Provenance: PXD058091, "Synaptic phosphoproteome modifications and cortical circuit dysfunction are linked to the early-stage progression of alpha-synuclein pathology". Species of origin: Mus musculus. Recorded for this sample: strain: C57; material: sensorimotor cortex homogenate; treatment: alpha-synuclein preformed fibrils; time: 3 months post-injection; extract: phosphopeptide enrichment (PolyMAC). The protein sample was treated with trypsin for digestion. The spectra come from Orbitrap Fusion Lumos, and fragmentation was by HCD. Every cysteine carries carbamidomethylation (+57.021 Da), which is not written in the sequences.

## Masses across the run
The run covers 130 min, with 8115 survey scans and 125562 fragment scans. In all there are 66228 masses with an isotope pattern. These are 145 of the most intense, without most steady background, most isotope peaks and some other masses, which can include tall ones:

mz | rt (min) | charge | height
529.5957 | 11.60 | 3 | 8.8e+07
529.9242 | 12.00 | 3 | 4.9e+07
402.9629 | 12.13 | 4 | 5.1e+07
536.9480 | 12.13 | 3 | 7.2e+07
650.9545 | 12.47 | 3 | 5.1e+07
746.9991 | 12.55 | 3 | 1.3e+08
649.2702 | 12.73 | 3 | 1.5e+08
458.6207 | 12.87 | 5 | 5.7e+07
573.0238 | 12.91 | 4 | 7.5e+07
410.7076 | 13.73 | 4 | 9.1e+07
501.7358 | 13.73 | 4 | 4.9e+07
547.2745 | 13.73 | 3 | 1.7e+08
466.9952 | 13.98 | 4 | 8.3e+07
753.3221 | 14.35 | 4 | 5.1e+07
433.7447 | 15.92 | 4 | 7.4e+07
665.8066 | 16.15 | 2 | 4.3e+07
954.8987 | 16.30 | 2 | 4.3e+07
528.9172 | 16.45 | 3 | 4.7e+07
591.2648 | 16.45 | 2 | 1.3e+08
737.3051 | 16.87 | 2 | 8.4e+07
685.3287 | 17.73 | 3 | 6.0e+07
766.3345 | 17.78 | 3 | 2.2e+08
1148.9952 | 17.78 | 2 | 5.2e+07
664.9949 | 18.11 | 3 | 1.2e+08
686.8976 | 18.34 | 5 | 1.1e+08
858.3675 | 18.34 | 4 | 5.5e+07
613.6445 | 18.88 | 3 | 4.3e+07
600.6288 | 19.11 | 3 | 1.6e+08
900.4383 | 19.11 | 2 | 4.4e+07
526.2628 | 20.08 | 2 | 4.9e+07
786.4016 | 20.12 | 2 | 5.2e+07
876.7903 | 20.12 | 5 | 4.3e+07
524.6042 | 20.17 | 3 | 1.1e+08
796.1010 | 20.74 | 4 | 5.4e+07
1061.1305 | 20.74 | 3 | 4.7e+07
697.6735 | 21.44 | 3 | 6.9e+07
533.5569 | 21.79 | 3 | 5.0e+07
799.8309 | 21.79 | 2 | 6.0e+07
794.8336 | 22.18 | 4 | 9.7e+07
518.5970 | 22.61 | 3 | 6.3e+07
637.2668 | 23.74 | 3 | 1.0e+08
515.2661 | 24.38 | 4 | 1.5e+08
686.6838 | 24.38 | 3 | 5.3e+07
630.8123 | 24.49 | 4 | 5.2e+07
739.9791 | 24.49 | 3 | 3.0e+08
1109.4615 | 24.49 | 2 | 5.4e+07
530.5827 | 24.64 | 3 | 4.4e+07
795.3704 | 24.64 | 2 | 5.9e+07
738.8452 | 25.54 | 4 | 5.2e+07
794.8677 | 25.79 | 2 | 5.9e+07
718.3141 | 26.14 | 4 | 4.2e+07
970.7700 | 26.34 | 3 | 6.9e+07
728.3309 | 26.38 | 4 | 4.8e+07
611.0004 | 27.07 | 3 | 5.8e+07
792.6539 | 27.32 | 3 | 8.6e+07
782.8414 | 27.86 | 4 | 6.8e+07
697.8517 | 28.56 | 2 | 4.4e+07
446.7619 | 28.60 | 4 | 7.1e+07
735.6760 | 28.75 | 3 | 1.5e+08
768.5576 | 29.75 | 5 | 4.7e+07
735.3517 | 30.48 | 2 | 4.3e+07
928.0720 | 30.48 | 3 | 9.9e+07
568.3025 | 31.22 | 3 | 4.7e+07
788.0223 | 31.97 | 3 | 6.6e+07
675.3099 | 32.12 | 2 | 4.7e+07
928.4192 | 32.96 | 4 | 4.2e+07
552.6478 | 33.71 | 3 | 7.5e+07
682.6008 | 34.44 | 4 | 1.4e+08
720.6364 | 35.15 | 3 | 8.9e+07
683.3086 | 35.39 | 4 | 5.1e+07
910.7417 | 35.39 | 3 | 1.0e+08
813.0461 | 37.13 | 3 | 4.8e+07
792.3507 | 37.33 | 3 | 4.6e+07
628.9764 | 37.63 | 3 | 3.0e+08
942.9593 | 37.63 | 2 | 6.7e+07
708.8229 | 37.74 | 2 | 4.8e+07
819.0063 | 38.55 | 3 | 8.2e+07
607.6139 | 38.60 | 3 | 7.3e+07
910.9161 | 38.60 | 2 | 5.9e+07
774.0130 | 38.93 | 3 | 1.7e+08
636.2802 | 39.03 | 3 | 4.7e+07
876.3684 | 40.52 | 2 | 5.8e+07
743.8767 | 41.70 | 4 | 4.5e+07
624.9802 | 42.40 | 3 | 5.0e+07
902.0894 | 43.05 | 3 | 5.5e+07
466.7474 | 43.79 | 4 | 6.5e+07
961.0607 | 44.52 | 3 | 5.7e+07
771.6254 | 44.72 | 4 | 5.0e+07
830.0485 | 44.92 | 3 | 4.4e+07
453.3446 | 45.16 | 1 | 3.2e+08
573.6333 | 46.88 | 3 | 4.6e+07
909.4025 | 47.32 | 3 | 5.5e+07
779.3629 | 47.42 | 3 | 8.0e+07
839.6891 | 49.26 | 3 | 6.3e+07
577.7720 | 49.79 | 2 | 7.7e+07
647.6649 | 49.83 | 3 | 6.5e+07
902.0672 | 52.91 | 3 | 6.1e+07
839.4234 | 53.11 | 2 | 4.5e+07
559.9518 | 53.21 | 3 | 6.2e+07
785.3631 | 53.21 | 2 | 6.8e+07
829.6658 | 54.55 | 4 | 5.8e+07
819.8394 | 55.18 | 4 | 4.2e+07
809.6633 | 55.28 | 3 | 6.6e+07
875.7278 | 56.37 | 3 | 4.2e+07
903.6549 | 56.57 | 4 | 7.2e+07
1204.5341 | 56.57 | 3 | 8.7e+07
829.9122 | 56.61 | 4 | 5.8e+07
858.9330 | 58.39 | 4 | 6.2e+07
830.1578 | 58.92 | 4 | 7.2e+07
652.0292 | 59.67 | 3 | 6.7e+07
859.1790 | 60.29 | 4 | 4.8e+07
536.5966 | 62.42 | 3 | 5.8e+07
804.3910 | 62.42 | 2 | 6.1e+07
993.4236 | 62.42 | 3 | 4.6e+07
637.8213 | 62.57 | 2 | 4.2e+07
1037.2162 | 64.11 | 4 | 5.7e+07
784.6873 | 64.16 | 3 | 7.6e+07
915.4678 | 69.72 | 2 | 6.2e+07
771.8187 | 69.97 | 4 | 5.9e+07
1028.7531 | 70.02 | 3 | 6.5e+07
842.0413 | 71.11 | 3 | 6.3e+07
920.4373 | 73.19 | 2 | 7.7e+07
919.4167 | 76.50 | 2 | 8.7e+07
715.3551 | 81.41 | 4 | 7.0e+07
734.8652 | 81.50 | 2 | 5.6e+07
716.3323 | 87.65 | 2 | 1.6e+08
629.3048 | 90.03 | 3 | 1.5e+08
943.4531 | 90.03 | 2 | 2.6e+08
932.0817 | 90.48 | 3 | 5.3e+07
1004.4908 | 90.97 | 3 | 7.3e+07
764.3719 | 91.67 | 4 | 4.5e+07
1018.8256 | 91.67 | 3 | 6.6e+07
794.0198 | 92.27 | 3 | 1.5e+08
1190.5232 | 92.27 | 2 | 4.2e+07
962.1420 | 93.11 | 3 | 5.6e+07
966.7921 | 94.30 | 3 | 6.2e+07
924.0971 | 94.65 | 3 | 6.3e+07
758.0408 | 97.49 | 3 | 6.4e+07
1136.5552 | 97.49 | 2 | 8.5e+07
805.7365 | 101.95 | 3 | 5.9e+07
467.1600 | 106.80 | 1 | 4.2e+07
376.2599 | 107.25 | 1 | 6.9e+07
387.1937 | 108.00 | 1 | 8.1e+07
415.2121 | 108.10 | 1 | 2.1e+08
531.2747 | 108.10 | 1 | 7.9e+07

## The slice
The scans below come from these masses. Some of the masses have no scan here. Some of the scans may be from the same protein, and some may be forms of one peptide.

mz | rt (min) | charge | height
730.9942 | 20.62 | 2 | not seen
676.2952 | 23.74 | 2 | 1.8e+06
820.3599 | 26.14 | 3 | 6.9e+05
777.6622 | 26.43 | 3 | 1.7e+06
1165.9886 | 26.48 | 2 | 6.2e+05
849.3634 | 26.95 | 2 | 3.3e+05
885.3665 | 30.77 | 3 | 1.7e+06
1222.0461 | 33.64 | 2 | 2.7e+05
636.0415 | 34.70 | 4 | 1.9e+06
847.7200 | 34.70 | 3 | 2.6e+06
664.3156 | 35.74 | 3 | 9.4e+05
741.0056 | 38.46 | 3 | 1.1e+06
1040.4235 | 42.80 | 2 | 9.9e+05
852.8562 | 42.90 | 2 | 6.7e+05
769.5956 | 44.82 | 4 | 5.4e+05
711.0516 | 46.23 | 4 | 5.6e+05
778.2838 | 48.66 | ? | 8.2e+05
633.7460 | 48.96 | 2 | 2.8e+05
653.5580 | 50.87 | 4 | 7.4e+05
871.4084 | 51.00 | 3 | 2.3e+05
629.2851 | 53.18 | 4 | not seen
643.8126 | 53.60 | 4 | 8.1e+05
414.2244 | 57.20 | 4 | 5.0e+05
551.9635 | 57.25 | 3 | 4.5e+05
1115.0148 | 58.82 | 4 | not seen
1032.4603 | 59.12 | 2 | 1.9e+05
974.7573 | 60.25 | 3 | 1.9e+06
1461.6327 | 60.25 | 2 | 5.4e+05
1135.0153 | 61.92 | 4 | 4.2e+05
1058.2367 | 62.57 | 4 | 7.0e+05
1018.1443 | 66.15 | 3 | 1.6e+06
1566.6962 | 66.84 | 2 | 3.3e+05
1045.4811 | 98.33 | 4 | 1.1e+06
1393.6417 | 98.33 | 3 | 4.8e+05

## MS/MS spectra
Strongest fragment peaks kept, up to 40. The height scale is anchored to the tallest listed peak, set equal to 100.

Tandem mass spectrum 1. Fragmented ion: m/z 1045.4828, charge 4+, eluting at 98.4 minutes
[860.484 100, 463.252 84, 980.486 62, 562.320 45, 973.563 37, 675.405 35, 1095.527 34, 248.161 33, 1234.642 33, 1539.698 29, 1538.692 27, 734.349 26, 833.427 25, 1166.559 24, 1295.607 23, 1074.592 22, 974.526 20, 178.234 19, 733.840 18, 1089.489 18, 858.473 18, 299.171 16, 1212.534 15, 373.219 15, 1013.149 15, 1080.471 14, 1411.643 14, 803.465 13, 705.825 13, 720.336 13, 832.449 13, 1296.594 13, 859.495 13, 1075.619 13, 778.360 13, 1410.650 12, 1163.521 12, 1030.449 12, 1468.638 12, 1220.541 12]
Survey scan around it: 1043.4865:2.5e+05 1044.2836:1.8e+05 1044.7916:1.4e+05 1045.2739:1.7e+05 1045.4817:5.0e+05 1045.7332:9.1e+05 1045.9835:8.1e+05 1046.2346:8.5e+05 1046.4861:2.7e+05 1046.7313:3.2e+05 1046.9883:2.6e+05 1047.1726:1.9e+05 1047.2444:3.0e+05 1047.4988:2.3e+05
Possible sequences: {"QPLQFHVFDAEDGATS(ph)PSSDTFLGSTECTLGQIVSQTK": "25%", "QPLQFHVFDAEDGATSPS(ph)SDTFLGSTECTLGQIVSQTK": "10%", "QPLQFHVFDAEDGATSPSS(ph)DTFLGSTECTLGQIVSQTK": "5%", "QPLQFHVFDAEDGATSPSSDTFLGS(ph)TECTLGQIVSQTK": "5%"}
The site of the modification is ambiguous.
Source protein: Copine-6 (Cpne6, Q9Z140), if the peptide is right
Matched peaks, assuming the first: 248.161 [y2], 299.171 [int LGQ], 463.252 [y4], 562.320 [y5], 675.405 [y6], 705.825 [b12-NH3++], 733.840 [b13-H2O++], 778.360 [b14++], 803.465 [y7], 832.449 [b7-H2O], 833.427 [b7-NH3], 860.484 [y8], 973.563 [y9], 1095.527 [b9-NH3], 1166.559 [b10-NH3], 1234.642 [y11], 1295.607 [b11-NH3], 1538.692 [b14-NH3], 1539.698 [b14-NH3 isotope]

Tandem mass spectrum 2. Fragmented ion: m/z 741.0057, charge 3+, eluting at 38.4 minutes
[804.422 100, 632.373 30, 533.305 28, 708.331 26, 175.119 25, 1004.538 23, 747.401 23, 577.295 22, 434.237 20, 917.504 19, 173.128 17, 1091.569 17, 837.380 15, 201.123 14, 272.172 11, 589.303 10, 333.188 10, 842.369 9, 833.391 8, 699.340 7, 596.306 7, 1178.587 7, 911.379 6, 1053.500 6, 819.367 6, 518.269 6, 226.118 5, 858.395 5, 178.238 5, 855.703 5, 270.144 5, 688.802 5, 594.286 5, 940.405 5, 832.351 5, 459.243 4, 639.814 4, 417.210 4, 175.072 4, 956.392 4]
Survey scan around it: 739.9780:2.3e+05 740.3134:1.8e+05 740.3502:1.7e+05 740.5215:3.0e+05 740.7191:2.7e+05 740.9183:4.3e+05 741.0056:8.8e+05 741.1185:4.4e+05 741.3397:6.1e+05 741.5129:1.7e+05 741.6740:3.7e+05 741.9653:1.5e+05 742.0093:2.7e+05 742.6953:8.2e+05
Possible sequences: {"LSS(ph)SKSGDNSSSSLGDVVTGTR": "40%", "LSSSKS(ph)GDNSSSSLGDVVTGTR": "30%", "LSSS(ph)KSGDNSSSSLGDVVTGTR": "20%"}
The site of the modification is ambiguous.
Source protein: Voltage-dependent L-type calcium channel subunit beta-1 (Cacnb1, Q8R3Z5)
Matched peaks, assuming the first: 173.128 [a2], 175.072 [int SS], 175.119 [y1], 201.123 [b2], 270.144 [b3-H3PO4], 333.188 [y3], 417.210 [y4-NH3], 434.237 [y4], 533.305 [y5], 632.373 [y6], 747.401 [y7], 804.422 [y8], 858.395 [b9-H3PO4], 917.504 [y9], 1004.538 [y10], 1091.569 [y11]

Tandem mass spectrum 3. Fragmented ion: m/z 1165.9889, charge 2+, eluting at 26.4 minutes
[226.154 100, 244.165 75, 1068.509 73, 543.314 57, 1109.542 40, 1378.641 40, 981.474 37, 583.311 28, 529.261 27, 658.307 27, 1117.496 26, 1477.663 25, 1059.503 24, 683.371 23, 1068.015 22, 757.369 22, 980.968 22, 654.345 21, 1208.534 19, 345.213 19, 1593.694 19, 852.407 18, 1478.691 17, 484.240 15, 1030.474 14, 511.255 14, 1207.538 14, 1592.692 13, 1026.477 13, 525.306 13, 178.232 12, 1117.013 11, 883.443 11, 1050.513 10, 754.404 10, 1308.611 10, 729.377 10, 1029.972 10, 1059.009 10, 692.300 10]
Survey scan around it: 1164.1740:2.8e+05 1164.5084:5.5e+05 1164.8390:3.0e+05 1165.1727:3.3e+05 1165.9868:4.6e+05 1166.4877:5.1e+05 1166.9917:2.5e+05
Possible sequences: {"SSPKEEVAS(ph)EPEEAAS(ph)PTTPK": "99%"}
Source protein: Nucleolar protein 56 (Nop56, Q9D6Z1)
Matched peaks: 226.154 [y2-H2O], 244.165 [y2], 345.213 [y3], 484.240 [int PKEE], 511.255 [b5-H2O], 525.306 [y5-H2O], 529.261 [b5], 543.314 [y5], 583.311 [int PKEEV], 654.345 [int PKEEVA], 658.307 [b6], 683.371 [y7-H3PO4], 692.300 [y6-H2O], 729.377 [a7], 754.404 [y8-H3PO4], 757.369 [b7], 883.443 [y9-H3PO4], 1026.477 [b10-H3PO4], 1029.972 [y19-H3PO4++], 1030.474 [y19-H3PO4++ isotope], 1109.542 [y11-H3PO4], 1117.013 [prec-H3PO4++], 1207.538 [y11], 1208.534 [y11 isotope]

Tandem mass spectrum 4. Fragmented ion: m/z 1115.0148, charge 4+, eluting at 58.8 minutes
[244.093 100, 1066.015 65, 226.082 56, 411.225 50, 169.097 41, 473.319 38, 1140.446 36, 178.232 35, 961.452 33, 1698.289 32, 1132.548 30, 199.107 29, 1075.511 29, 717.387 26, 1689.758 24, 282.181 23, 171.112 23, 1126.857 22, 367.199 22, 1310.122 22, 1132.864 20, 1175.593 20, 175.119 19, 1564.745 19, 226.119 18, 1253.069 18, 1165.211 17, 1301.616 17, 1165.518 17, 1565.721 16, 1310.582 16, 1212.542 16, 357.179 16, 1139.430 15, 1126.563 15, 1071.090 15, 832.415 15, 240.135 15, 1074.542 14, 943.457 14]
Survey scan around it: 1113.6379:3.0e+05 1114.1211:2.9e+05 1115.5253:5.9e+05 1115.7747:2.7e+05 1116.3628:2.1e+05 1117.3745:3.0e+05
Possible sequences: {"ENIPT(ph)PALEPQTTVIHNPDGNKESTESSNTTIEDEDVKAR": "45%", "ENIPTPALEPQTTVIHNPDGNKES(ph)TESSNTTIEDEDVKAR": "15%", "ENIPTPALEPQTT(ph)VIHNPDGNKESTESSNTTIEDEDVKAR": "10%", "ENIPTPALEPQT(ph)TVIHNPDGNKESTESSNTTIEDEDVKAR": "10%"}
The site of the modification is ambiguous.
Source protein: Isoform 4 of Calcium/calmodulin-dependent protein kinase type II subunit delta (Camk2d, Q6PHZ2-5), if the peptide is right
Matched peaks, assuming the first: 175.119 [y1], 226.082 [b2-H2O], 244.093 [b2], 282.181 [int PAL], 357.179 [b3], 411.225 [int PALE], 473.319 [y4], 717.387 [y6], 832.415 [y7], 961.452 [y8], 1074.542 [y9], 1175.593 [y10], 1253.069 [y23-NH3++], 1564.745 [y14], 1698.289 [y31-NH3++]

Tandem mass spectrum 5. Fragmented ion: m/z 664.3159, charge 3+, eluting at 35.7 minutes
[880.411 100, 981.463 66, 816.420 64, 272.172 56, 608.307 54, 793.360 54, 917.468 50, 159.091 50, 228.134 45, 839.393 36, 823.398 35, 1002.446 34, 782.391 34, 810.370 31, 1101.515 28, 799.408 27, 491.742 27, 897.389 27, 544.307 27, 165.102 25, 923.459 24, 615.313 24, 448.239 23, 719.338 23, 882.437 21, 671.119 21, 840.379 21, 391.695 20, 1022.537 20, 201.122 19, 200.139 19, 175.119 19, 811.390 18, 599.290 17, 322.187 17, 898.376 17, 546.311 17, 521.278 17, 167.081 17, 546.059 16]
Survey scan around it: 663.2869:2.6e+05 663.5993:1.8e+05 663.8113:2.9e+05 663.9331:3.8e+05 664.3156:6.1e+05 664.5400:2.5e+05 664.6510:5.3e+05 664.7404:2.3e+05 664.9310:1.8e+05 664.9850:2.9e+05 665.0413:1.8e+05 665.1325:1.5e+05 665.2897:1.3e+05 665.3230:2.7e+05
Possible sequences: {"KKS(ph)PDFNLTGSQSNM(ox)LK": "90%"}
Source protein: Glutamate receptor ionotropic, NMDA 2A (Grin2a, P35436)
Matched peaks: 521.278 [y4], 544.307 [y5-CH4SO], 608.307 [y5], 719.338 [y6-NH3], 799.408 [b7-H3PO4], 816.420 [y8-CH4SO], 823.398 [y7], 880.411 [y8], 897.389 [b7], 917.468 [y9-CH4SO], 981.463 [y9]

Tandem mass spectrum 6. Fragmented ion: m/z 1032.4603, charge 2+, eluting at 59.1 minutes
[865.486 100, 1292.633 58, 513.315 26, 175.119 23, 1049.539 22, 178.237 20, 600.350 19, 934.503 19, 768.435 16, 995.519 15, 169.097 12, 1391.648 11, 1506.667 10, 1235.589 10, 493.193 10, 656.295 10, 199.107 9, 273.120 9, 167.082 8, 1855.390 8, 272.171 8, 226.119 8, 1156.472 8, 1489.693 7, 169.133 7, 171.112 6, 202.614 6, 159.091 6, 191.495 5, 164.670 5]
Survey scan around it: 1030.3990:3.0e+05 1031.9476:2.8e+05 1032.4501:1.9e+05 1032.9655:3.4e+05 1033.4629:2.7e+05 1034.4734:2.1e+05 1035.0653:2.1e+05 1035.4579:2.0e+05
Possible sequences: {"NSAGGTSVGWDS(ph)PPASPLQR": "99%"}
Source protein: Alpha-1-syntrophin (Snta1, Q61234)
Matched peaks: 159.091 [W immonium], 169.097 [int PA], 175.119 [y1], 273.120 [b3], 513.315 [y4], 600.350 [y5], 656.295 [b8-H2O], 768.435 [y7], 865.486 [y8], 934.503 [y9-H3PO4], 1049.539 [y10-H3PO4], 1292.633 [y12-H3PO4], 1489.693 [y13]

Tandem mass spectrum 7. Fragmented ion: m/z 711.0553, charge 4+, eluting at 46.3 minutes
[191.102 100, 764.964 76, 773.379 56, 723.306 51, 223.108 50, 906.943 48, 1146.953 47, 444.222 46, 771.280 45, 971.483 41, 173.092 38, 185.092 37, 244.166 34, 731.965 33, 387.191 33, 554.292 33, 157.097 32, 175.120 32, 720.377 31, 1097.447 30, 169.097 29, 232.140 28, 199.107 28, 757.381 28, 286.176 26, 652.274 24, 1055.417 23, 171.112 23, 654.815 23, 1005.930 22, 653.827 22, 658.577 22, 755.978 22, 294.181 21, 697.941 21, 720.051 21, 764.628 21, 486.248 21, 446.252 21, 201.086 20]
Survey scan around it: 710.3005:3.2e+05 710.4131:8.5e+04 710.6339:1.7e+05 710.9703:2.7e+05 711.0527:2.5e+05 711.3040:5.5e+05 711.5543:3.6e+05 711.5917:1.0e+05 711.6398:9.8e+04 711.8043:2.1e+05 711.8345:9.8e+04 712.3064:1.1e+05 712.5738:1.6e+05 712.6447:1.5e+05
Possible sequences: {"SPSGGEHAPS(ph)EDSGKDRDSDEAVFLTA": "25%", "SPSGGEHAPSEDS(ph)GKDRDSDEAVFLTA": "20%", "SPSGGEHAPSEDSGKDRDS(ph)DEAVFLTA": "10%"}
The site of the modification is ambiguous.
Source protein: Phosphatidylinositol-3-phosphate phosphatase MTMR7 (Mtmr7, Q9Z2C9), if the peptide is right
Matched peaks, assuming the first: 157.097 [a2], 173.092 [y2-H2O], 185.092 [b2], 191.102 [y2], 286.176 [y3-H2O], 652.274 [b7], 697.941 [b20+++], 723.306 [b8], 764.628 [b22+++], 1097.447 [b22-H3PO4++]

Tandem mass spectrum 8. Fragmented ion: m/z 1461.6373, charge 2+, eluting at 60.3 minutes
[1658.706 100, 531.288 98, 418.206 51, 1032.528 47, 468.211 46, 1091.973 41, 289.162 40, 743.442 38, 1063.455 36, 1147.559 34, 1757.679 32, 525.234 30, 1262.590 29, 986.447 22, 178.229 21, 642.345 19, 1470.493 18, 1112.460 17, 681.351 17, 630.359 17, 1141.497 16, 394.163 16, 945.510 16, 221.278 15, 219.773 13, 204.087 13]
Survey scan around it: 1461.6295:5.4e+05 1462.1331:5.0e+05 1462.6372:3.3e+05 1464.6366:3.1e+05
Possible sequences: {"LTGPSSVGPGPTDPDS(ph)DDDSSDLVIENR": "90%"}
Source protein: Partitioning defective 6 homolog alpha (Pard6a, Q9Z101)
Matched peaks: 289.162 [y2], 418.206 [y3], 468.211 [int PGPTD], 531.288 [y4], 630.359 [y5], 642.345 [b7], 681.351 [b8-H2O], 743.442 [y6], 945.510 [y8], 1032.528 [y9], 1063.455 [y20-H3PO4++], 1091.973 [y21-H3PO4++], 1112.460 [y20++], 1141.497 [y22-H3PO4++], 1147.559 [y10], 1262.590 [y11], 1658.706 [y15-H3PO4], 1757.679 [b18-H2O]

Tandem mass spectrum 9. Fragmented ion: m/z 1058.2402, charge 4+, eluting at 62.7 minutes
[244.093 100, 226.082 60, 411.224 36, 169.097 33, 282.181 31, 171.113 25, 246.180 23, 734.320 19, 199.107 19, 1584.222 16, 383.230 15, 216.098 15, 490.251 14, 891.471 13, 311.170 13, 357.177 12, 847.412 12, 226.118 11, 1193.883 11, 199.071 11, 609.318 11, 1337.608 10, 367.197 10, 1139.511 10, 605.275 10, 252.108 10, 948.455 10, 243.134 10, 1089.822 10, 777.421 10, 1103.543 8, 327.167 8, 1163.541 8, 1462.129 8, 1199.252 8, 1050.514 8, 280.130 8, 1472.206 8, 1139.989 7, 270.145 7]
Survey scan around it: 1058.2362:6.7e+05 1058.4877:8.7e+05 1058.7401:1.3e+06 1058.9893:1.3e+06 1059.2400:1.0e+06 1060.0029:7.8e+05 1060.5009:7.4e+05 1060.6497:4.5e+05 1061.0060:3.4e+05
Possible sequences: {"ENIPT(ph)PALEPQTTVIHNPDGNKESTESSNTTIEDEDVK": "30%", "ENIPTPALEPQTTVIHNPDGNKES(ph)TESSNTTIEDEDVK": "20%", "ENIPTPALEPQTT(ph)VIHNPDGNKESTESSNTTIEDEDVK": "10%", "ENIPTPALEPQT(ph)TVIHNPDGNKESTESSNTTIEDEDVK": "10%"}
The site of the modification is ambiguous.
Source protein: Isoform 4 of Calcium/calmodulin-dependent protein kinase type II subunit delta (Camk2d, Q6PHZ2-5), if the peptide is right
Matched peaks, assuming the first: 169.097 [int PA], 216.098 [a2], 226.082 [b2-H2O], 226.118 [int PQ], 243.134 [int LE], 244.093 [b2], 246.180 [y2], 252.108 [int HN], 282.181 [int PAL], 327.167 [int PQT], 357.177 [b3], 411.224 [int PALE], 490.251 [y4], 605.275 [y5], 734.320 [y6], 847.412 [y7], 948.455 [y8], 1163.541 [y10], 1337.608 [y12], 1584.222 [y29-H2O++]

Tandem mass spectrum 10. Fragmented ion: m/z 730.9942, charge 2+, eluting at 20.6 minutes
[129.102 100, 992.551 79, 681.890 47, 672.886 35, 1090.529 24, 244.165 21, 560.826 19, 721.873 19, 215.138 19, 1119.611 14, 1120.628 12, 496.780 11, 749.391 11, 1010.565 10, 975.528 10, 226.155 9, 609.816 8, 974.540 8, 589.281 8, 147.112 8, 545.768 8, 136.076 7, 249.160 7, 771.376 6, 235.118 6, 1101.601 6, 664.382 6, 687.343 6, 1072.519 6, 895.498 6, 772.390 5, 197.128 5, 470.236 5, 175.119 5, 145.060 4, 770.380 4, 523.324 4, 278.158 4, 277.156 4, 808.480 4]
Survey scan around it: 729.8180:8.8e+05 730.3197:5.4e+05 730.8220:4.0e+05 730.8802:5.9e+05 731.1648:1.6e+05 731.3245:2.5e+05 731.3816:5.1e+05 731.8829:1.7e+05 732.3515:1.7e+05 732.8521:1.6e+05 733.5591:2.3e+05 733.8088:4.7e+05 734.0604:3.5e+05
Possible sequences: unidentified

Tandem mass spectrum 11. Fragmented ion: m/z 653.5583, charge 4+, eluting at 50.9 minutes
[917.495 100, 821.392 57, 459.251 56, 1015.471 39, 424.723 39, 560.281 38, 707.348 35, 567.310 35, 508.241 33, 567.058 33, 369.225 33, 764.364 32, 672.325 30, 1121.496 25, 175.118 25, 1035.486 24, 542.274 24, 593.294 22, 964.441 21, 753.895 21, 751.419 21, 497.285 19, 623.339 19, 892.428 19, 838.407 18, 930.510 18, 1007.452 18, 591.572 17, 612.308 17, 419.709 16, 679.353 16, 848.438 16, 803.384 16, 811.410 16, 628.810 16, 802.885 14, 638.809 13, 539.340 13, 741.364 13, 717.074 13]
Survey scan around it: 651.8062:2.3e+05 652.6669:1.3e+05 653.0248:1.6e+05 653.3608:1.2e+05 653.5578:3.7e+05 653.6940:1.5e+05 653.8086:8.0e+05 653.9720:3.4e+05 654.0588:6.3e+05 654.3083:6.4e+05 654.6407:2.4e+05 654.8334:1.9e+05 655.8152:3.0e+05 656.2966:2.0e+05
Possible sequences: {"RQSSTFGGADGGFSAGIPS(ph)PDKVHR": "99%"}
Source protein: UV radiation resistance-associated protein (Uvrag, Q8K245)
Matched peaks: 175.118 [y1], 459.251 [y8-H3PO4++], 508.241 [y8++], 539.340 [y4], 542.274 [b5-H2O], 560.281 [b5], 593.294 [y10++], 623.339 [y12-H3PO4++], 628.810 [y11++], 672.325 [y12++], 679.353 [a6], 707.348 [b6], 751.419 [y6], 753.895 [y15-H3PO4++], 764.364 [b7], 802.885 [y15++], 803.384 [b8-H2O], 811.410 [y16-H3PO4++], 821.392 [b8], 892.428 [b9], 917.495 [y8-H3PO4], 1007.452 [b10], 1015.471 [y8], 1121.496 [b12]

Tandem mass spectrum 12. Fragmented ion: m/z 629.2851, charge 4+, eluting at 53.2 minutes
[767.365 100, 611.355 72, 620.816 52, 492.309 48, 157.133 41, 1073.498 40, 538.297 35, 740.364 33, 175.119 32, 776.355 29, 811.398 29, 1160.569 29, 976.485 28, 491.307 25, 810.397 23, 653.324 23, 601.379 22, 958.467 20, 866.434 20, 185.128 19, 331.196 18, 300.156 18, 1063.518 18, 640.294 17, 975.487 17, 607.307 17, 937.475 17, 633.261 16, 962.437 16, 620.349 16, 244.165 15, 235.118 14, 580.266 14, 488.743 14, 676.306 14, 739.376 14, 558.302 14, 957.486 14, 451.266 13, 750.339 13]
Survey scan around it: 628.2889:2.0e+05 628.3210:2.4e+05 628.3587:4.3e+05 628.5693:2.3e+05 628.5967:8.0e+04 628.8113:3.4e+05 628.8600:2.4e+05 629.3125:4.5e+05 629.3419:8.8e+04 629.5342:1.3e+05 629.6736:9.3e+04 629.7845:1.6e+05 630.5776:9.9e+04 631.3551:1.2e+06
Possible sequences: {"CPSDPYKHS(ph)LPSQAVNDSYLR": "35%", "CPS(ph)DPYKHSLPSQAVNDSYLR": "25%", "CPSDPYKHSLPS(ph)QAVNDSYLR": "20%", "CPSDPY(ph)KHSLPSQAVNDSYLR": "10%"}
The site of the modification is ambiguous.
Source protein: Glutamate receptor ionotropic, NMDA 2A (Grin2a, P35436)
Matched peaks, assuming the first: 175.119 [y1], 451.266 [y3], 538.297 [y4], 633.261 [b10++], 653.324 [y5], 676.306 [b12-H3PO4++], 750.339 [y6-NH3], 767.365 [y6], 866.434 [y7], 937.475 [y8]

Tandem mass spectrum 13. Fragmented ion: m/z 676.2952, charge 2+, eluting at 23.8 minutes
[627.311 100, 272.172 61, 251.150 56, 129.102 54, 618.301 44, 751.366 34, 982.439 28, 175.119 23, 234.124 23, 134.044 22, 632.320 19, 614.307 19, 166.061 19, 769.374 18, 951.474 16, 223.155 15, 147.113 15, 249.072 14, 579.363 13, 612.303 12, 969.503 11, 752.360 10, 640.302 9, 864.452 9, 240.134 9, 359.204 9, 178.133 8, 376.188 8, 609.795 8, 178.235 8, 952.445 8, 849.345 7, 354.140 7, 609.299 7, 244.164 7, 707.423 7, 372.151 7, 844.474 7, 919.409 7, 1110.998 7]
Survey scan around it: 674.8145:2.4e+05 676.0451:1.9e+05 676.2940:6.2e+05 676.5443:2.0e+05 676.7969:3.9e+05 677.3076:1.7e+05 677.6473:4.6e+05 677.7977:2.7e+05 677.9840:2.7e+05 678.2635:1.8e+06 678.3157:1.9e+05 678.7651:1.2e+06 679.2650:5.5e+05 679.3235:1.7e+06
Possible sequences: {"SSQSLHCLS(ph)PR": "99%"}
Source protein: Copine-6 (Cpne6, Q9Z140)
Matched peaks: 175.119 [y1], 223.155 [int LH-CO], 251.150 [int LH], 272.172 [y2], 372.151 [b4-H2O], 376.188 [y6-H3PO4++], 614.307 [y5-H3PO4], 627.311 [prec-H3PO4++], 640.302 [b6], 751.366 [y6-H3PO4], 849.345 [y6], 864.452 [y7-H3PO4], 951.474 [y8-H3PO4], 982.439 [b9-H3PO4]

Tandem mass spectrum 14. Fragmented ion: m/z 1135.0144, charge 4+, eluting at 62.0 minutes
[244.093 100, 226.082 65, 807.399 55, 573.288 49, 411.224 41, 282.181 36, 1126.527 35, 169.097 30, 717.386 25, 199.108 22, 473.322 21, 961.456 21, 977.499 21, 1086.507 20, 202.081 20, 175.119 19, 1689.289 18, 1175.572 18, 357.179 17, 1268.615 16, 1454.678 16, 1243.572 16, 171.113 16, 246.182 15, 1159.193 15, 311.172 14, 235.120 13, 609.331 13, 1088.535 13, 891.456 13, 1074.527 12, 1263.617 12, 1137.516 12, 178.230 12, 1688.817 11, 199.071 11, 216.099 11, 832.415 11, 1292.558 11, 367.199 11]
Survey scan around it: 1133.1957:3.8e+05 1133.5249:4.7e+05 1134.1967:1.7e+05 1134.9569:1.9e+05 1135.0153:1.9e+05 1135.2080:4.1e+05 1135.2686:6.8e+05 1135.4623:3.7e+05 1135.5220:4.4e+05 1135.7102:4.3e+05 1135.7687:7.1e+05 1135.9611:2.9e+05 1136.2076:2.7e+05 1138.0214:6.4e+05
Possible sequences: {"ENIPTPALEPQTTVIHNPDGNKES(ph)TES(ph)SNTTIEDEDVKAR": "10%", "ENIPTPALEPQTTVIHNPDGNKES(ph)TESS(ph)NTTIEDEDVKAR": "5%", "ENIPTPALEPQTTVIHNPDGNKESTES(ph)S(ph)NTTIEDEDVKAR": "5%", "ENIPT(ph)PALEPQTTVIHNPDGNKESTES(ph)SNTTIEDEDVKAR": "5%"}
The site of the modification is ambiguous.
Source protein: Isoform 4 of Calcium/calmodulin-dependent protein kinase type II subunit delta (Camk2d, Q6PHZ2-5), if the peptide is right
Matched peaks, assuming the first: 175.119 [y1], 216.099 [a2], 226.082 [b2-H2O], 244.093 [b2], 282.181 [int PAL], 357.179 [b3], 367.199 [int PTPA], 411.224 [int PALE], 473.322 [y4], 717.386 [y6], 832.415 [y7], 961.456 [y8], 1074.527 [y9], 1175.572 [y10], 1292.558 [y23-H3PO4++], 1689.289 [y30-H3PO4++]

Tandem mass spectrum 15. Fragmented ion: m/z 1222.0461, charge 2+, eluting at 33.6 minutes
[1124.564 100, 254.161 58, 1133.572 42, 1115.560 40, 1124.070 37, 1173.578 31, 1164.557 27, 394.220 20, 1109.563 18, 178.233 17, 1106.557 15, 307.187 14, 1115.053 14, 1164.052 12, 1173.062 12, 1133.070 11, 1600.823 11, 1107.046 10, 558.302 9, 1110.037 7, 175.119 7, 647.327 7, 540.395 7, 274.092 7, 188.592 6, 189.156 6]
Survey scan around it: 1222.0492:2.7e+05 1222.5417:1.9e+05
Possible sequences: {"RPAS(ph)PSS(ph)PEHLPATPAESPAQR": "60%", "RPAS(ph)PS(ph)SPEHLPATPAESPAQR": "25%"}
The site of the modification is ambiguous.
Source protein: Sin3 histone deacetylase corepressor complex component SDS3 (Suds3, Q8BR65)
Matched peaks, assuming the first: 175.119 [y1], 254.161 [b2], 307.187 [b3-H2O], 394.220 [b4-H3PO4], 558.302 [y5], 1106.557 [y11-H2O], 1124.564 [y11], 1173.062 [prec-H3PO4++], 1600.823 [y15]

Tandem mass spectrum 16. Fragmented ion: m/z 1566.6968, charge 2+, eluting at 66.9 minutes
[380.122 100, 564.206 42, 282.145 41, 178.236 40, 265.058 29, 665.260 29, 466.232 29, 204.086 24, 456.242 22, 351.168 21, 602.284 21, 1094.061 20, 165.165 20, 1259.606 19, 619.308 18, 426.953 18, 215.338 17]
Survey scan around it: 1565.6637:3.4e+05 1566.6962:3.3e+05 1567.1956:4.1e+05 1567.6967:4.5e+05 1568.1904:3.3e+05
Possible sequences: {"QVVEYYASQGIS(ph)PGAPRPSTPAMTPSPS(ph)P": "20%", "QVVEYYASQGISPGAPRPST(ph)PAMTPSPS(ph)P": "15%", "QVVEYYASQGISPGAPRPS(ph)TPAMTPSPS(ph)P": "5%", "QVVEYY(ph)ASQGISPGAPRPSTPAMTPSPS(ph)P": "5%"}
The site of the modification is ambiguous.
Source protein: Copine-6 (Cpne6, Q9Z140), if the peptide is right
Matched peaks, assuming the first: 265.058 [y2-H2O], 282.145 [y3-H3PO4], 380.122 [y3], 456.242 [b4], 466.232 [y5-H3PO4], 564.206 [y5], 602.284 [b5-NH3], 619.308 [b5], 665.260 [y6]

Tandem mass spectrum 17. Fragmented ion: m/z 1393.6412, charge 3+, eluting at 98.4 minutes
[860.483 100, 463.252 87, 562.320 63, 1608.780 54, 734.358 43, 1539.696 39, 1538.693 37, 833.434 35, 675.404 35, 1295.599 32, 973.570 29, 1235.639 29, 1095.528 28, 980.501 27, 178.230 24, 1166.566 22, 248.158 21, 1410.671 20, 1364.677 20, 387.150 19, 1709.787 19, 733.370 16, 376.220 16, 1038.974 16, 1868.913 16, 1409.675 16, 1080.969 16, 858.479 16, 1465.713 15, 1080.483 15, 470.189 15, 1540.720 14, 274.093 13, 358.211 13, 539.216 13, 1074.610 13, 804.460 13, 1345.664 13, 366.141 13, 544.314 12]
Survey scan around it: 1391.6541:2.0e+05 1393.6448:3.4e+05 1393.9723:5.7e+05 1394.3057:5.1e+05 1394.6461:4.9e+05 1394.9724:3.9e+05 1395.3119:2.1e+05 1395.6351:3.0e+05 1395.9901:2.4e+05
Possible sequences: {"QPLQFHVFDAEDGATS(ph)PSSDTFLGSTECTLGQIVSQTK": "55%", "QPLQFHVFDAEDGATSPS(ph)SDTFLGSTECTLGQIVSQTK": "10%", "QPLQFHVFDAEDGATSPSS(ph)DTFLGSTECTLGQIVSQTK": "10%", "QPLQFHVFDAEDGAT(ph)SPSSDTFLGSTECTLGQIVSQTK": "5%"}
The site of the modification is ambiguous.
Source protein: Copine-6 (Cpne6, Q9Z140)
Matched peaks, assuming the first: 248.158 [y2], 358.211 [y3-H2O], 376.220 [y3], 387.150 [int PSSD], 463.252 [y4], 544.314 [y5-H2O], 562.320 [y5], 675.404 [y6], 733.370 [b6-H2O], 734.358 [b6-NH3], 833.434 [b7-NH3], 860.483 [y8], 973.570 [y9], 980.501 [b8-NH3], 1074.610 [y10], 1095.528 [b9-NH3], 1166.566 [b10-NH3], 1295.599 [b11-NH3], 1345.664 [y12-H2O], 1538.693 [b14-NH3], 1539.696 [b14-NH3 isotope], 1608.780 [y15], 1868.913 [y17]

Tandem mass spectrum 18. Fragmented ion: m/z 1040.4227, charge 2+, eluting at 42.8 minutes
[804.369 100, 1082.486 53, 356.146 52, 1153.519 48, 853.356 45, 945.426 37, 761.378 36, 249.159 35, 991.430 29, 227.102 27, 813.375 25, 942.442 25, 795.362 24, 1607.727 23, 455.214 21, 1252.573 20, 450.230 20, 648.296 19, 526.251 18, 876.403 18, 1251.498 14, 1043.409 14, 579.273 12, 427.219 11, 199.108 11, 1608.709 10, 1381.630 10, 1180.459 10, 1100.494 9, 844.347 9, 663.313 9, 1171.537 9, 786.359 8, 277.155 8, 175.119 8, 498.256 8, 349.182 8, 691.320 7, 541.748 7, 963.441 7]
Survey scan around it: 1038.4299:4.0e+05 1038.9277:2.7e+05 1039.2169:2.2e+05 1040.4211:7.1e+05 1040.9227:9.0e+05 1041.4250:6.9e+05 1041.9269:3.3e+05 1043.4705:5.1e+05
Possible sequences: {"YLPEEVAHS(ph)DIS(ph)ETSSR": "99%"}
Source protein: Glutamate receptor ionotropic, NMDA 2A (Grin2a, P35436)
Matched peaks: 175.119 [y1], 249.159 [a2], 277.155 [b2], 349.182 [y3], 356.146 [int PEE], 450.230 [y4], 455.214 [int PEEV], 526.251 [int PEEVA], 579.273 [y5], 648.296 [y6-H3PO4], 663.313 [int PEEVAH], 761.378 [y7-H3PO4], 853.356 [y15-H3PO4++], 876.403 [y8-H3PO4], 991.430 [prec-H3PO4++], 1043.409 [y9-H3PO4], 1180.459 [y10-H3PO4], 1251.498 [y11-H3PO4]

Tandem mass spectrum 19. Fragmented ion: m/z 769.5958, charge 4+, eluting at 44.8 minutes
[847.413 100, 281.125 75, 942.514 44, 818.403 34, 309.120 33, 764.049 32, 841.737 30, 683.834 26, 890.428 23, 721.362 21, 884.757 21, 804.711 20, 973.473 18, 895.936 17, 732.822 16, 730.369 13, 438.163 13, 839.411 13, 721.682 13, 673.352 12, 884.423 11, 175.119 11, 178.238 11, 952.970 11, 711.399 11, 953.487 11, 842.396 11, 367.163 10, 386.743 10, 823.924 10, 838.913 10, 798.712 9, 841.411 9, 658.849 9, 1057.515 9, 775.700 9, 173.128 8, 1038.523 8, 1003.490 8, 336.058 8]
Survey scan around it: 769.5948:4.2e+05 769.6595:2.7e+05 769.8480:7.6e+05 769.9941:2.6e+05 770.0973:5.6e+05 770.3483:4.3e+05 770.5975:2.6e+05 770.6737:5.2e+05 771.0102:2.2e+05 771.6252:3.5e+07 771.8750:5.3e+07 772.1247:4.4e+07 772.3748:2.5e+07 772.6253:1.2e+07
Possible sequences: {"(pyro)-QGS(ph)AESYTSRPSDSDVSLEEDREALRK": "85%"}
Source protein: Voltage-dependent L-type calcium channel subunit beta-1 (Cacnb1, Q8R3Z5)
Matched peaks: 309.120 [b4-H3PO4], 336.058 [b3], 386.743 [y6++], 438.163 [b5-H3PO4], 673.352 [y11++], 730.369 [y19+++], 764.049 [y20+++], 818.403 [y21+++], 823.924 [y14++], 847.413 [y22+++], 890.428 [y23+++], 973.473 [y17++]

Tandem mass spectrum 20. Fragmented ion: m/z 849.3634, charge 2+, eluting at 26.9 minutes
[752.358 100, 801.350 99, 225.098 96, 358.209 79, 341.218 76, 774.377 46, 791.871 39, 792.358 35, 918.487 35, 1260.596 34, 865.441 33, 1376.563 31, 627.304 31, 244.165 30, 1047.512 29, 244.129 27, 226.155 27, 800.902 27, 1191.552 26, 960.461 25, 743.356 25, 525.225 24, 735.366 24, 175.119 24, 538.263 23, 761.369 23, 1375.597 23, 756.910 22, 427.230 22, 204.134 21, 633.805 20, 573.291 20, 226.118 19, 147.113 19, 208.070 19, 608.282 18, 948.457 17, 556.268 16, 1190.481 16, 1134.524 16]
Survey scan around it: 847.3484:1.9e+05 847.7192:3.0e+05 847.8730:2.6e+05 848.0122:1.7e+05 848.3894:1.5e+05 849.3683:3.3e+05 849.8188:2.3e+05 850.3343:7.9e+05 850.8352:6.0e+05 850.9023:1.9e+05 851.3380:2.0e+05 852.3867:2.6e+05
Possible sequences: {"(pyro)-QTSS(ph)SPEGCGVEIKR": "20%", "(pyro)-QTSSS(ph)PEGCGVEIKR": "15%", "(pyro)-QT(ph)SSSPEGCGVEIKR": "10%", "(pyro)-QTS(ph)SSPEGCGVEIKR": "10%"}
The site of the modification is ambiguous.
Source protein: DNA repair endonuclease XPF (Ercc4, Q9QZD4), if the peptide is right
Matched peaks, assuming the first: 175.119 [y1], 918.487 [y8], 1047.512 [y9]

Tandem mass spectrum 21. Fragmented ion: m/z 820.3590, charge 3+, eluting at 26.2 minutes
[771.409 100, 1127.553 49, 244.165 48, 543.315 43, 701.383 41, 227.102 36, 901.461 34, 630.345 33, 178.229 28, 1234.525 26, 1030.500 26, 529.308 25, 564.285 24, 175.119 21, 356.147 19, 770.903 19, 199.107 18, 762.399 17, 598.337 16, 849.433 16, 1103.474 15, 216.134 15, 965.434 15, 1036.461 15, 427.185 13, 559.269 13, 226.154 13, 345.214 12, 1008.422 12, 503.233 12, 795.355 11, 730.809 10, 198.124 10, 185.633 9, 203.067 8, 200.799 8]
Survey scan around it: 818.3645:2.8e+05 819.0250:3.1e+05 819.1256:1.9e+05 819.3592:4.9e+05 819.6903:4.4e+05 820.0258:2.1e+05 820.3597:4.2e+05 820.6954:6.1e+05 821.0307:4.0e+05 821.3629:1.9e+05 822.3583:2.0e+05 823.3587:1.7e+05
Relative to scan 3, the neutral mass is about 128.09 Da heavier. Recurring here: scan 3's y2, y3 and y5.
Possible sequences: {"KSS(ph)PKEEVAS(ph)EPEEAASPTTPK": "80%", "KS(ph)SPKEEVAS(ph)EPEEAASPTTPK": "10%", "KS(ph)S(ph)PKEEVASEPEEAASPTTPK": "5%"}
The site of the modification is ambiguous.
Source protein: Nucleolar protein 56 (Nop56, Q9D6Z1)
Matched peaks, assuming the first: 198.124 [b2-H2O], 199.107 [b2-NH3], 216.134 [b2], 226.154 [y2-H2O], 227.102 [int EP], 244.165 [y2], 345.214 [y3], 356.147 [int EPE], 427.185 [int PEEA], 543.315 [y5], 564.285 [y11++], 630.345 [y6], 701.383 [y7], 730.809 [b13-H3PO4++], 901.461 [y9], 965.434 [b8], 1030.500 [y10], 1036.461 [b9], 1127.553 [y11], 1234.525 [b11-H3PO4]

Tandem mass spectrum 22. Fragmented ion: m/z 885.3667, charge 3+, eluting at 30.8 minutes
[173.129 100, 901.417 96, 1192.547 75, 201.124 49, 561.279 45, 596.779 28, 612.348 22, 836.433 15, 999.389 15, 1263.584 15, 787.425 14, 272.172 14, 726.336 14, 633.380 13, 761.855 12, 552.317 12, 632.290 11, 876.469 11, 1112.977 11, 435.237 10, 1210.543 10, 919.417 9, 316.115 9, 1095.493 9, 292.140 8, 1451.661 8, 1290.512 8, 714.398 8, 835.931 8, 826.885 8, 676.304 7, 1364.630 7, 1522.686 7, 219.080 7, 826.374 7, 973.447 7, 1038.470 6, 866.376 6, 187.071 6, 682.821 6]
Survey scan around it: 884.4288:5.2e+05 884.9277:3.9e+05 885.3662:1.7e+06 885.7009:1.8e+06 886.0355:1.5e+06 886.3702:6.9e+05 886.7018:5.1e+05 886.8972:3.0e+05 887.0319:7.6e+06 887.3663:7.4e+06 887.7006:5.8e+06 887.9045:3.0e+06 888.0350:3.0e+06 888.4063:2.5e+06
Possible sequences: {"TVMSGENADEASTAPGHPQDGS(ph)YPR": "99%"}
Source protein: Potassium voltage-gated channel subfamily A member 1 (Kcna1, P16388)
Matched peaks: 173.129 [a2], 187.071 [int GE], 201.124 [b2], 219.080 [int MS], 272.172 [y2], 292.140 [int PGH], 316.115 [int ADE], 435.237 [y3], 561.279 [y5-H3PO4], 596.779 [y11-H3PO4++], 632.290 [y12-H3PO4++], 676.304 [y6-H3PO4], 682.821 [y13-H3PO4++], 726.336 [y14-H3PO4++], 761.855 [y15-H3PO4++], 826.374 [y16-H3PO4++], 901.417 [y8-H3PO4], 919.417 [y18-H3PO4++], 999.389 [y8], 1038.470 [y9-H3PO4], 1095.493 [y10-H3PO4], 1112.977 [y22-H3PO4++], 1192.547 [y11-H3PO4], 1263.584 [y12-H3PO4], 1290.512 [y11], 1364.630 [y13-H3PO4], 1451.661 [y14-H3PO4], 1522.686 [y15-H3PO4]

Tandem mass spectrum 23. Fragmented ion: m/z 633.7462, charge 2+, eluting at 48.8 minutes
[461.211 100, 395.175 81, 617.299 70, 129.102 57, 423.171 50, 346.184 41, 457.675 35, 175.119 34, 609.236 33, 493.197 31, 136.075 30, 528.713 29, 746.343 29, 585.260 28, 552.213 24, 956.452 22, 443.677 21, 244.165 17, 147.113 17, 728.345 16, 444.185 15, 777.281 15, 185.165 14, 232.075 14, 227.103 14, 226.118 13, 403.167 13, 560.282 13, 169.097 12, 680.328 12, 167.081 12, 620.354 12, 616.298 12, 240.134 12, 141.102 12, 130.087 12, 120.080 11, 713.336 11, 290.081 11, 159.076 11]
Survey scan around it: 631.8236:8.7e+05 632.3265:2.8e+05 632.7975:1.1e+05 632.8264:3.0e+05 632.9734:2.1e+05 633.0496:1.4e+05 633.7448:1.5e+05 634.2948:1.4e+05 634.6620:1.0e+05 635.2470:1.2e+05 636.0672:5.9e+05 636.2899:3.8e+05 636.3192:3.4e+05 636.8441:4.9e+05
Possible sequences: no reliable match

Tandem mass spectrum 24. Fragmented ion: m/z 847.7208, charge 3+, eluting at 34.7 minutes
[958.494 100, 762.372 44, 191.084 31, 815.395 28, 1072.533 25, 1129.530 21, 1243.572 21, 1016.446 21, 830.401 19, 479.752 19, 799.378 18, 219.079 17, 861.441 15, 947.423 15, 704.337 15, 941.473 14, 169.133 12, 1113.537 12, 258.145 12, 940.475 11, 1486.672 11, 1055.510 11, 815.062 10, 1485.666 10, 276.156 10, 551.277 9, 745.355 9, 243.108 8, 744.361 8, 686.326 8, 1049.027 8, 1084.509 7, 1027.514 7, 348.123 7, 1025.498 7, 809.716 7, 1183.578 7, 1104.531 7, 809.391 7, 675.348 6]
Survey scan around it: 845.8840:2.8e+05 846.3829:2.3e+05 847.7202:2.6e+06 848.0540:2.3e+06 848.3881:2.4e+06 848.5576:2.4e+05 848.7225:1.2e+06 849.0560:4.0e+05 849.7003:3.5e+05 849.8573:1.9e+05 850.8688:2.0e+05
Possible sequences: {"SMESLRQDS(ph)LNQNPVSQRDEK": "95%"}
Source protein: Glutamate receptor ionotropic, NMDA 2A (Grin2a, P35436)
Matched peaks: 191.084 [a2], 219.079 [b2], 243.108 [int NQ], 258.145 [y2-H2O], 276.156 [y2], 348.123 [b3], 479.752 [y8++], 675.348 [y5], 686.326 [b6-H2O], 704.337 [b6], 744.361 [y6-H2O], 745.355 [y6-NH3], 762.372 [y6], 815.062 [prec-H3PO4+++], 815.395 [prec-H3PO4+++ isotope], 861.441 [y7], 940.475 [y8-H2O], 941.473 [y8-NH3], 947.423 [b8], 958.494 [y8], 1016.446 [b9-H3PO4], 1055.510 [y9-NH3], 1072.533 [y9], 1084.509 [b19-H3PO4++], 1129.530 [b10-H3PO4], 1183.578 [y10-NH3], 1243.572 [b11-H3PO4], 1485.666 [b13-H3PO4], 1486.672 [b13-H3PO4 isotope]

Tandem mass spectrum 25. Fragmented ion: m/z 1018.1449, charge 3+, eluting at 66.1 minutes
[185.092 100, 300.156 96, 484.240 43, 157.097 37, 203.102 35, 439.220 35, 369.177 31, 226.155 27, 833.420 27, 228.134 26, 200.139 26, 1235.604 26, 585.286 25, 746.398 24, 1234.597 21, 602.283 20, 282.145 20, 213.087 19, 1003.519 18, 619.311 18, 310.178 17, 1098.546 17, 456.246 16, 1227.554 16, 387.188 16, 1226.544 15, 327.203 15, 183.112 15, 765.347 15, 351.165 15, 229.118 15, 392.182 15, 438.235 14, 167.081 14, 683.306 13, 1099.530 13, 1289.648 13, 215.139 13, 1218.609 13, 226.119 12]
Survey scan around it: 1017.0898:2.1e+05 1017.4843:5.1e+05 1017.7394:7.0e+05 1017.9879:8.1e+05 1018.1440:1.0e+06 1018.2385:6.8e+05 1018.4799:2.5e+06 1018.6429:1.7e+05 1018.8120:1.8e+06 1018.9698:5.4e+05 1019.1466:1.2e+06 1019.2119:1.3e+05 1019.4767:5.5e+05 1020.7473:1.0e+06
Possible sequences: {"QVVEYYASQGIS(ph)PGAPRPSTPAMTPSPSP": "45%", "QVVEYYASQGISPGAPRPST(ph)PAMTPSPSP": "20%", "QVVEYYAS(ph)QGISPGAPRPSTPAMTPSPSP": "15%", "QVVEYYASQGISPGAPRPS(ph)TPAMTPSPSP": "10%"}
The site of the modification is ambiguous.
Source protein: Copine-6 (Cpne6, Q9Z140)
Matched peaks, assuming the first: 185.092 [y2-H2O], 200.139 [a2], 203.102 [y2], 226.119 [int PGA], 228.134 [b2], 229.118 [int VE], 282.145 [y3-H2O], 300.156 [y3], 310.178 [b3-NH3], 327.203 [b3], 369.177 [y4-H2O], 387.188 [y4], 392.182 [int VEY], 438.235 [b4-H2O], 439.220 [b4-NH3], 456.246 [b4], 484.240 [y5], 585.286 [y6], 602.283 [b5-NH3], 619.311 [b5], 765.347 [b6-NH3]

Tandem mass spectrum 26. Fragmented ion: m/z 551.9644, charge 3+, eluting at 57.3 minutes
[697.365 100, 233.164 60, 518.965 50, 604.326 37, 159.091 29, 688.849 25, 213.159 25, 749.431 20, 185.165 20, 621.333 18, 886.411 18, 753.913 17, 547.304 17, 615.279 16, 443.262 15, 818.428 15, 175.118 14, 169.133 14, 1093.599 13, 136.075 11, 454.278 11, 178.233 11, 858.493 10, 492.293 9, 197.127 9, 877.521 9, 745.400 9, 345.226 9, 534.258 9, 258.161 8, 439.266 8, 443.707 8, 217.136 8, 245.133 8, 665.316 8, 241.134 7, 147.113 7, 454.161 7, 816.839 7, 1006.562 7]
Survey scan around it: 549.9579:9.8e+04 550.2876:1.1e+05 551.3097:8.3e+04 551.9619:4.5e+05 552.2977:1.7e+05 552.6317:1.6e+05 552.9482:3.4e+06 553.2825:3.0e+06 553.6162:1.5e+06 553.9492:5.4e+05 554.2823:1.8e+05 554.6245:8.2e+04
Possible sequences: {"FIWNSEKKEFLGR": "99%"}
Source protein: Sodium/potassium-transporting ATPase subunit beta-1 (Atp1b1, P14094)
Matched peaks: 159.091 [W immonium], 175.118 [y1], 233.164 [a2], 345.226 [y3], 439.266 [y7++], 492.293 [y4], 547.304 [y9++], 604.326 [y10++], 621.333 [y5], 688.849 [y11-NH3++], 697.365 [y11++], 745.400 [y12-NH3++], 749.431 [y6], 753.913 [y12++], 877.521 [y7], 1006.562 [y8], 1093.599 [y9]

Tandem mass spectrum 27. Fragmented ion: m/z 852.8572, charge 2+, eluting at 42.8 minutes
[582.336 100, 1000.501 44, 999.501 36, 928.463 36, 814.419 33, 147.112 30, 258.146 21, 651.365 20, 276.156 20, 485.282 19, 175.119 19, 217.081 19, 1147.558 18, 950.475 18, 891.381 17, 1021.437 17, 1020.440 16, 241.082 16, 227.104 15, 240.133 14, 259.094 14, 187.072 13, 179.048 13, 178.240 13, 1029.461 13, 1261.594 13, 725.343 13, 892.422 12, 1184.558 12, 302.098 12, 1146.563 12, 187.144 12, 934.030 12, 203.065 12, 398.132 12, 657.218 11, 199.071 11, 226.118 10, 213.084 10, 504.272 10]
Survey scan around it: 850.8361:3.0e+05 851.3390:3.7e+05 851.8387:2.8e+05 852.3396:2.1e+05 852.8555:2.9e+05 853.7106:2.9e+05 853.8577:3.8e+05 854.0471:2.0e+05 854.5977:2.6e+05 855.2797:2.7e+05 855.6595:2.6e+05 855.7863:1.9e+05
Possible sequences: {"SDGSNFANYS(ph)PPVNR": "95%"}
Source protein: AMSH-like protease (Stambpl1, Q76N33)
Matched peaks: 175.119 [y1], 203.065 [b2], 485.282 [y4], 582.336 [y5], 651.365 [y6-H3PO4], 814.419 [y7-H3PO4], 928.463 [y8-H3PO4], 999.501 [y9-H3PO4], 1000.501 [y9-H3PO4 isotope], 1146.563 [y10-H3PO4]

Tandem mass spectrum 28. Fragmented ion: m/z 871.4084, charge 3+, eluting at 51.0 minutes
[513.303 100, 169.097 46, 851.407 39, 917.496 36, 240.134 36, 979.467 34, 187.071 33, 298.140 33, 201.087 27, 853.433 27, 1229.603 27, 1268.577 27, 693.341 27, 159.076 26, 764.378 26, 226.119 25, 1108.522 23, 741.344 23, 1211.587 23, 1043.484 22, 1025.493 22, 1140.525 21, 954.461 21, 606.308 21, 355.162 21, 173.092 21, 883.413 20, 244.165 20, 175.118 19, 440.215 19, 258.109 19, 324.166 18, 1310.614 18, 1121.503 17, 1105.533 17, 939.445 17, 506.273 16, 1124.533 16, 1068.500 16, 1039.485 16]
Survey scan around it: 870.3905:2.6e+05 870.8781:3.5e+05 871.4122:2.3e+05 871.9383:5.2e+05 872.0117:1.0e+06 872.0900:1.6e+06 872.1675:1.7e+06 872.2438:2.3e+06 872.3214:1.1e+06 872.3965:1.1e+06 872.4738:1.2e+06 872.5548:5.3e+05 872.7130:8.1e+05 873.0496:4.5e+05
Possible sequences: {"RQSSTFGGADGGFSAGIPS(ph)PDKVHR via the M+1 peak": "60%"}
Source protein: UV radiation resistance-associated protein (Uvrag, Q8K245), if the peptide is right
Matched peaks: 175.118 [y1], 764.378 [b7], 851.407 [y16-H2O++], 917.496 [y8-H3PO4], 1068.500 [y21-NH3++], 1121.503 [b12], 1268.577 [b13]

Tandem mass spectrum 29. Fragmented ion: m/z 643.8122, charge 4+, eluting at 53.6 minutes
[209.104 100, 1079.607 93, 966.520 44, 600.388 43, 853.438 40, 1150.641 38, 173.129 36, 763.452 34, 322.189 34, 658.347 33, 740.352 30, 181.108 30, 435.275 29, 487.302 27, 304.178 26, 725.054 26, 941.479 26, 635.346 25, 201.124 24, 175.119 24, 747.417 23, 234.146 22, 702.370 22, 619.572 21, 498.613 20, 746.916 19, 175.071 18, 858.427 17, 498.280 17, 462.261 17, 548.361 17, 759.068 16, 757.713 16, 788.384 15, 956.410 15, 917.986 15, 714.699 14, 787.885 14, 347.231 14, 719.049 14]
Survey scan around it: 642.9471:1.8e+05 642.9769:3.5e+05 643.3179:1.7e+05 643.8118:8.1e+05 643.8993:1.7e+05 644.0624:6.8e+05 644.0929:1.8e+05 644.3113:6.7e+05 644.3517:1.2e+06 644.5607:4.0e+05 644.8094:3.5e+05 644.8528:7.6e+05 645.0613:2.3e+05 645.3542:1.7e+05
Possible sequences: {"SSQSLHCLS(ph)PRQPNHYLQALR": "85%"}
Source protein: Copine-6 (Cpne6, Q9Z140)
Matched peaks: 175.071 [b2], 175.119 [y1], 487.302 [y4], 498.280 [y12+++], 498.613 [y12+++ isotope], 600.388 [y5], 746.916 [y12++], 747.417 [y12++ isotope], 763.452 [y6], 787.885 [b14-H3PO4++], 788.384 [b14-H3PO4++ isotope], 917.986 [y15-H3PO4++]
Probably co-isolated: HALIIYDDLSK, 2+, precursor 644.35. Ions: 209.104 [b2], 234.146 [y2], 322.189 [b3], 347.231 [y3], 435.275 [b4], 462.261 [y4], 548.361 [b5], 740.352 [y6], 853.438 [y7], 941.479 [b8], 966.520 [y8], 1079.607 [y9], 1150.641 [y10]

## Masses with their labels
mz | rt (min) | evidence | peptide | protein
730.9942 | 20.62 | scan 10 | unknown | -
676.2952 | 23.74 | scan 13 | SSQSLHCLS(ph)PR | Cpne6
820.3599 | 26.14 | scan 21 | KSS(ph)PKEEVAS(ph)EPEEAASPTTPK (site uncertain) | Nop56
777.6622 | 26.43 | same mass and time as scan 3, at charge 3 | SSPKEEVAS(ph)EPEEAAS(ph)PTTPK | Nop56
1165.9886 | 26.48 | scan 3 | SSPKEEVAS(ph)EPEEAAS(ph)PTTPK | Nop56
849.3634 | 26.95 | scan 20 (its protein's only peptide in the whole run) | (pyro)-QTSS(ph)SPEGCGVEIKR (only a guess) | Ercc4, if the peptide is right (rests on one peptide)
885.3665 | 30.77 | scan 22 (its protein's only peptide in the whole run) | TVMSGENADEASTAPGHPQDGS(ph)YPR | Kcna1 (rests on one peptide)
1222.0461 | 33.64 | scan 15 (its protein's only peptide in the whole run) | RPAS(ph)PSS(ph)PEHLPATPAESPAQR (site uncertain) | Suds3 (rests on one peptide)
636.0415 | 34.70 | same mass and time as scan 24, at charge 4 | SMESLRQDS(ph)LNQNPVSQRDEK | Grin2a
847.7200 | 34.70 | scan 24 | SMESLRQDS(ph)LNQNPVSQRDEK | Grin2a
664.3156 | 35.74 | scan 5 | KKS(ph)PDFNLTGSQSNM(ox)LK | Grin2a
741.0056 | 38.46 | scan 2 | LSS(ph)SKSGDNSSSSLGDVVTGTR (site uncertain) | Cacnb1
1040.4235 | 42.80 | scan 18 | YLPEEVAHS(ph)DIS(ph)ETSSR | Grin2a
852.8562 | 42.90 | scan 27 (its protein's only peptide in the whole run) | SDGSNFANYS(ph)PPVNR | Stambpl1 (rests on one peptide)
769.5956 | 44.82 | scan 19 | (pyro)-QGS(ph)AESYTSRPSDSDVSLEEDREALRK | Cacnb1
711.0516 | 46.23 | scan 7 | SPSGGEHAPS(ph)EDSGKDRDSDEAVFLTA (only a guess) | Mtmr7, if the peptide is right
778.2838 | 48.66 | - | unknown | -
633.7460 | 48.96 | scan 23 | unknown | -
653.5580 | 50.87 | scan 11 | RQSSTFGGADGGFSAGIPS(ph)PDKVHR | Uvrag
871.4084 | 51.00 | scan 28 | RQSSTFGGADGGFSAGIPS(ph)PDKVHR via the M+1 peak (uncertain) | Uvrag, if the peptide is right
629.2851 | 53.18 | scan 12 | CPSDPYKHS(ph)LPSQAVNDSYLR (site uncertain) | Grin2a
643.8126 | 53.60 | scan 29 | SSQSLHCLS(ph)PRQPNHYLQALR | Cpne6
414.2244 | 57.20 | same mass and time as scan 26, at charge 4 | FIWNSEKKEFLGR | Atp1b1
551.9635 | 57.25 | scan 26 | FIWNSEKKEFLGR | Atp1b1
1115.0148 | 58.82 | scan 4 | ENIPT(ph)PALEPQTTVIHNPDGNKESTESSNTTIEDEDVKAR (only a guess) | Camk2d, if the peptide is right
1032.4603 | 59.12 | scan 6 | NSAGGTSVGWDS(ph)PPASPLQR | Snta1
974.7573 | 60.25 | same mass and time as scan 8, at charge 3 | LTGPSSVGPGPTDPDS(ph)DDDSSDLVIENR | Pard6a
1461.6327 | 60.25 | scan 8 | LTGPSSVGPGPTDPDS(ph)DDDSSDLVIENR | Pard6a
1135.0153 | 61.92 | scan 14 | ENIPTPALEPQTTVIHNPDGNKES(ph)TES(ph)SNTTIEDEDVKAR (only a guess) | Camk2d, if the peptide is right
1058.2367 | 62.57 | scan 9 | ENIPT(ph)PALEPQTTVIHNPDGNKESTESSNTTIEDEDVK (only a guess) | Camk2d, if the peptide is right
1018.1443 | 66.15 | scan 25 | QVVEYYASQGIS(ph)PGAPRPSTPAMTPSPSP (site uncertain) | Cpne6
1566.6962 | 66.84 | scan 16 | QVVEYYASQGIS(ph)PGAPRPSTPAMTPSPS(ph)P (only a guess) | Cpne6, if the peptide is right
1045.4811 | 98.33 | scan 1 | QPLQFHVFDAEDGATS(ph)PSSDTFLGSTECTLGQIVSQTK (only a guess) | Cpne6, if the peptide is right
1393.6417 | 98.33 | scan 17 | QPLQFHVFDAEDGATS(ph)PSSDTFLGSTECTLGQIVSQTK (site uncertain) | Cpne6

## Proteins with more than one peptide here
- Scans 2 and 19: 2 peptides of Voltage-dependent L-type calcium channel subunit beta-1 (Cacnb1, Q8R3Z5). These scans cover residues 57-83 and 181-202 of its 597 residues.
- Scans 3 and 21: 2 peptides of Nucleolar protein 56 (Nop56, Q9D6Z1). These scans cover residues 527-548 of its 580 residues.
- Scans 5, 12, 18 and 24: 4 peptides of Glutamate receptor ionotropic, NMDA 2A (Grin2a, P35436). These scans cover residues 880-896, 1017-1037, 1051-1067 and 1382-1402 of its 1464 residues.
- Scans 13, 17, 25 and 29: 4 peptides of Copine-6 (Cpne6, Q9Z140). These scans cover residues 85-122, 322-342 and 529-557 of its 557 residues. Scans 1 and 16 may belong here too.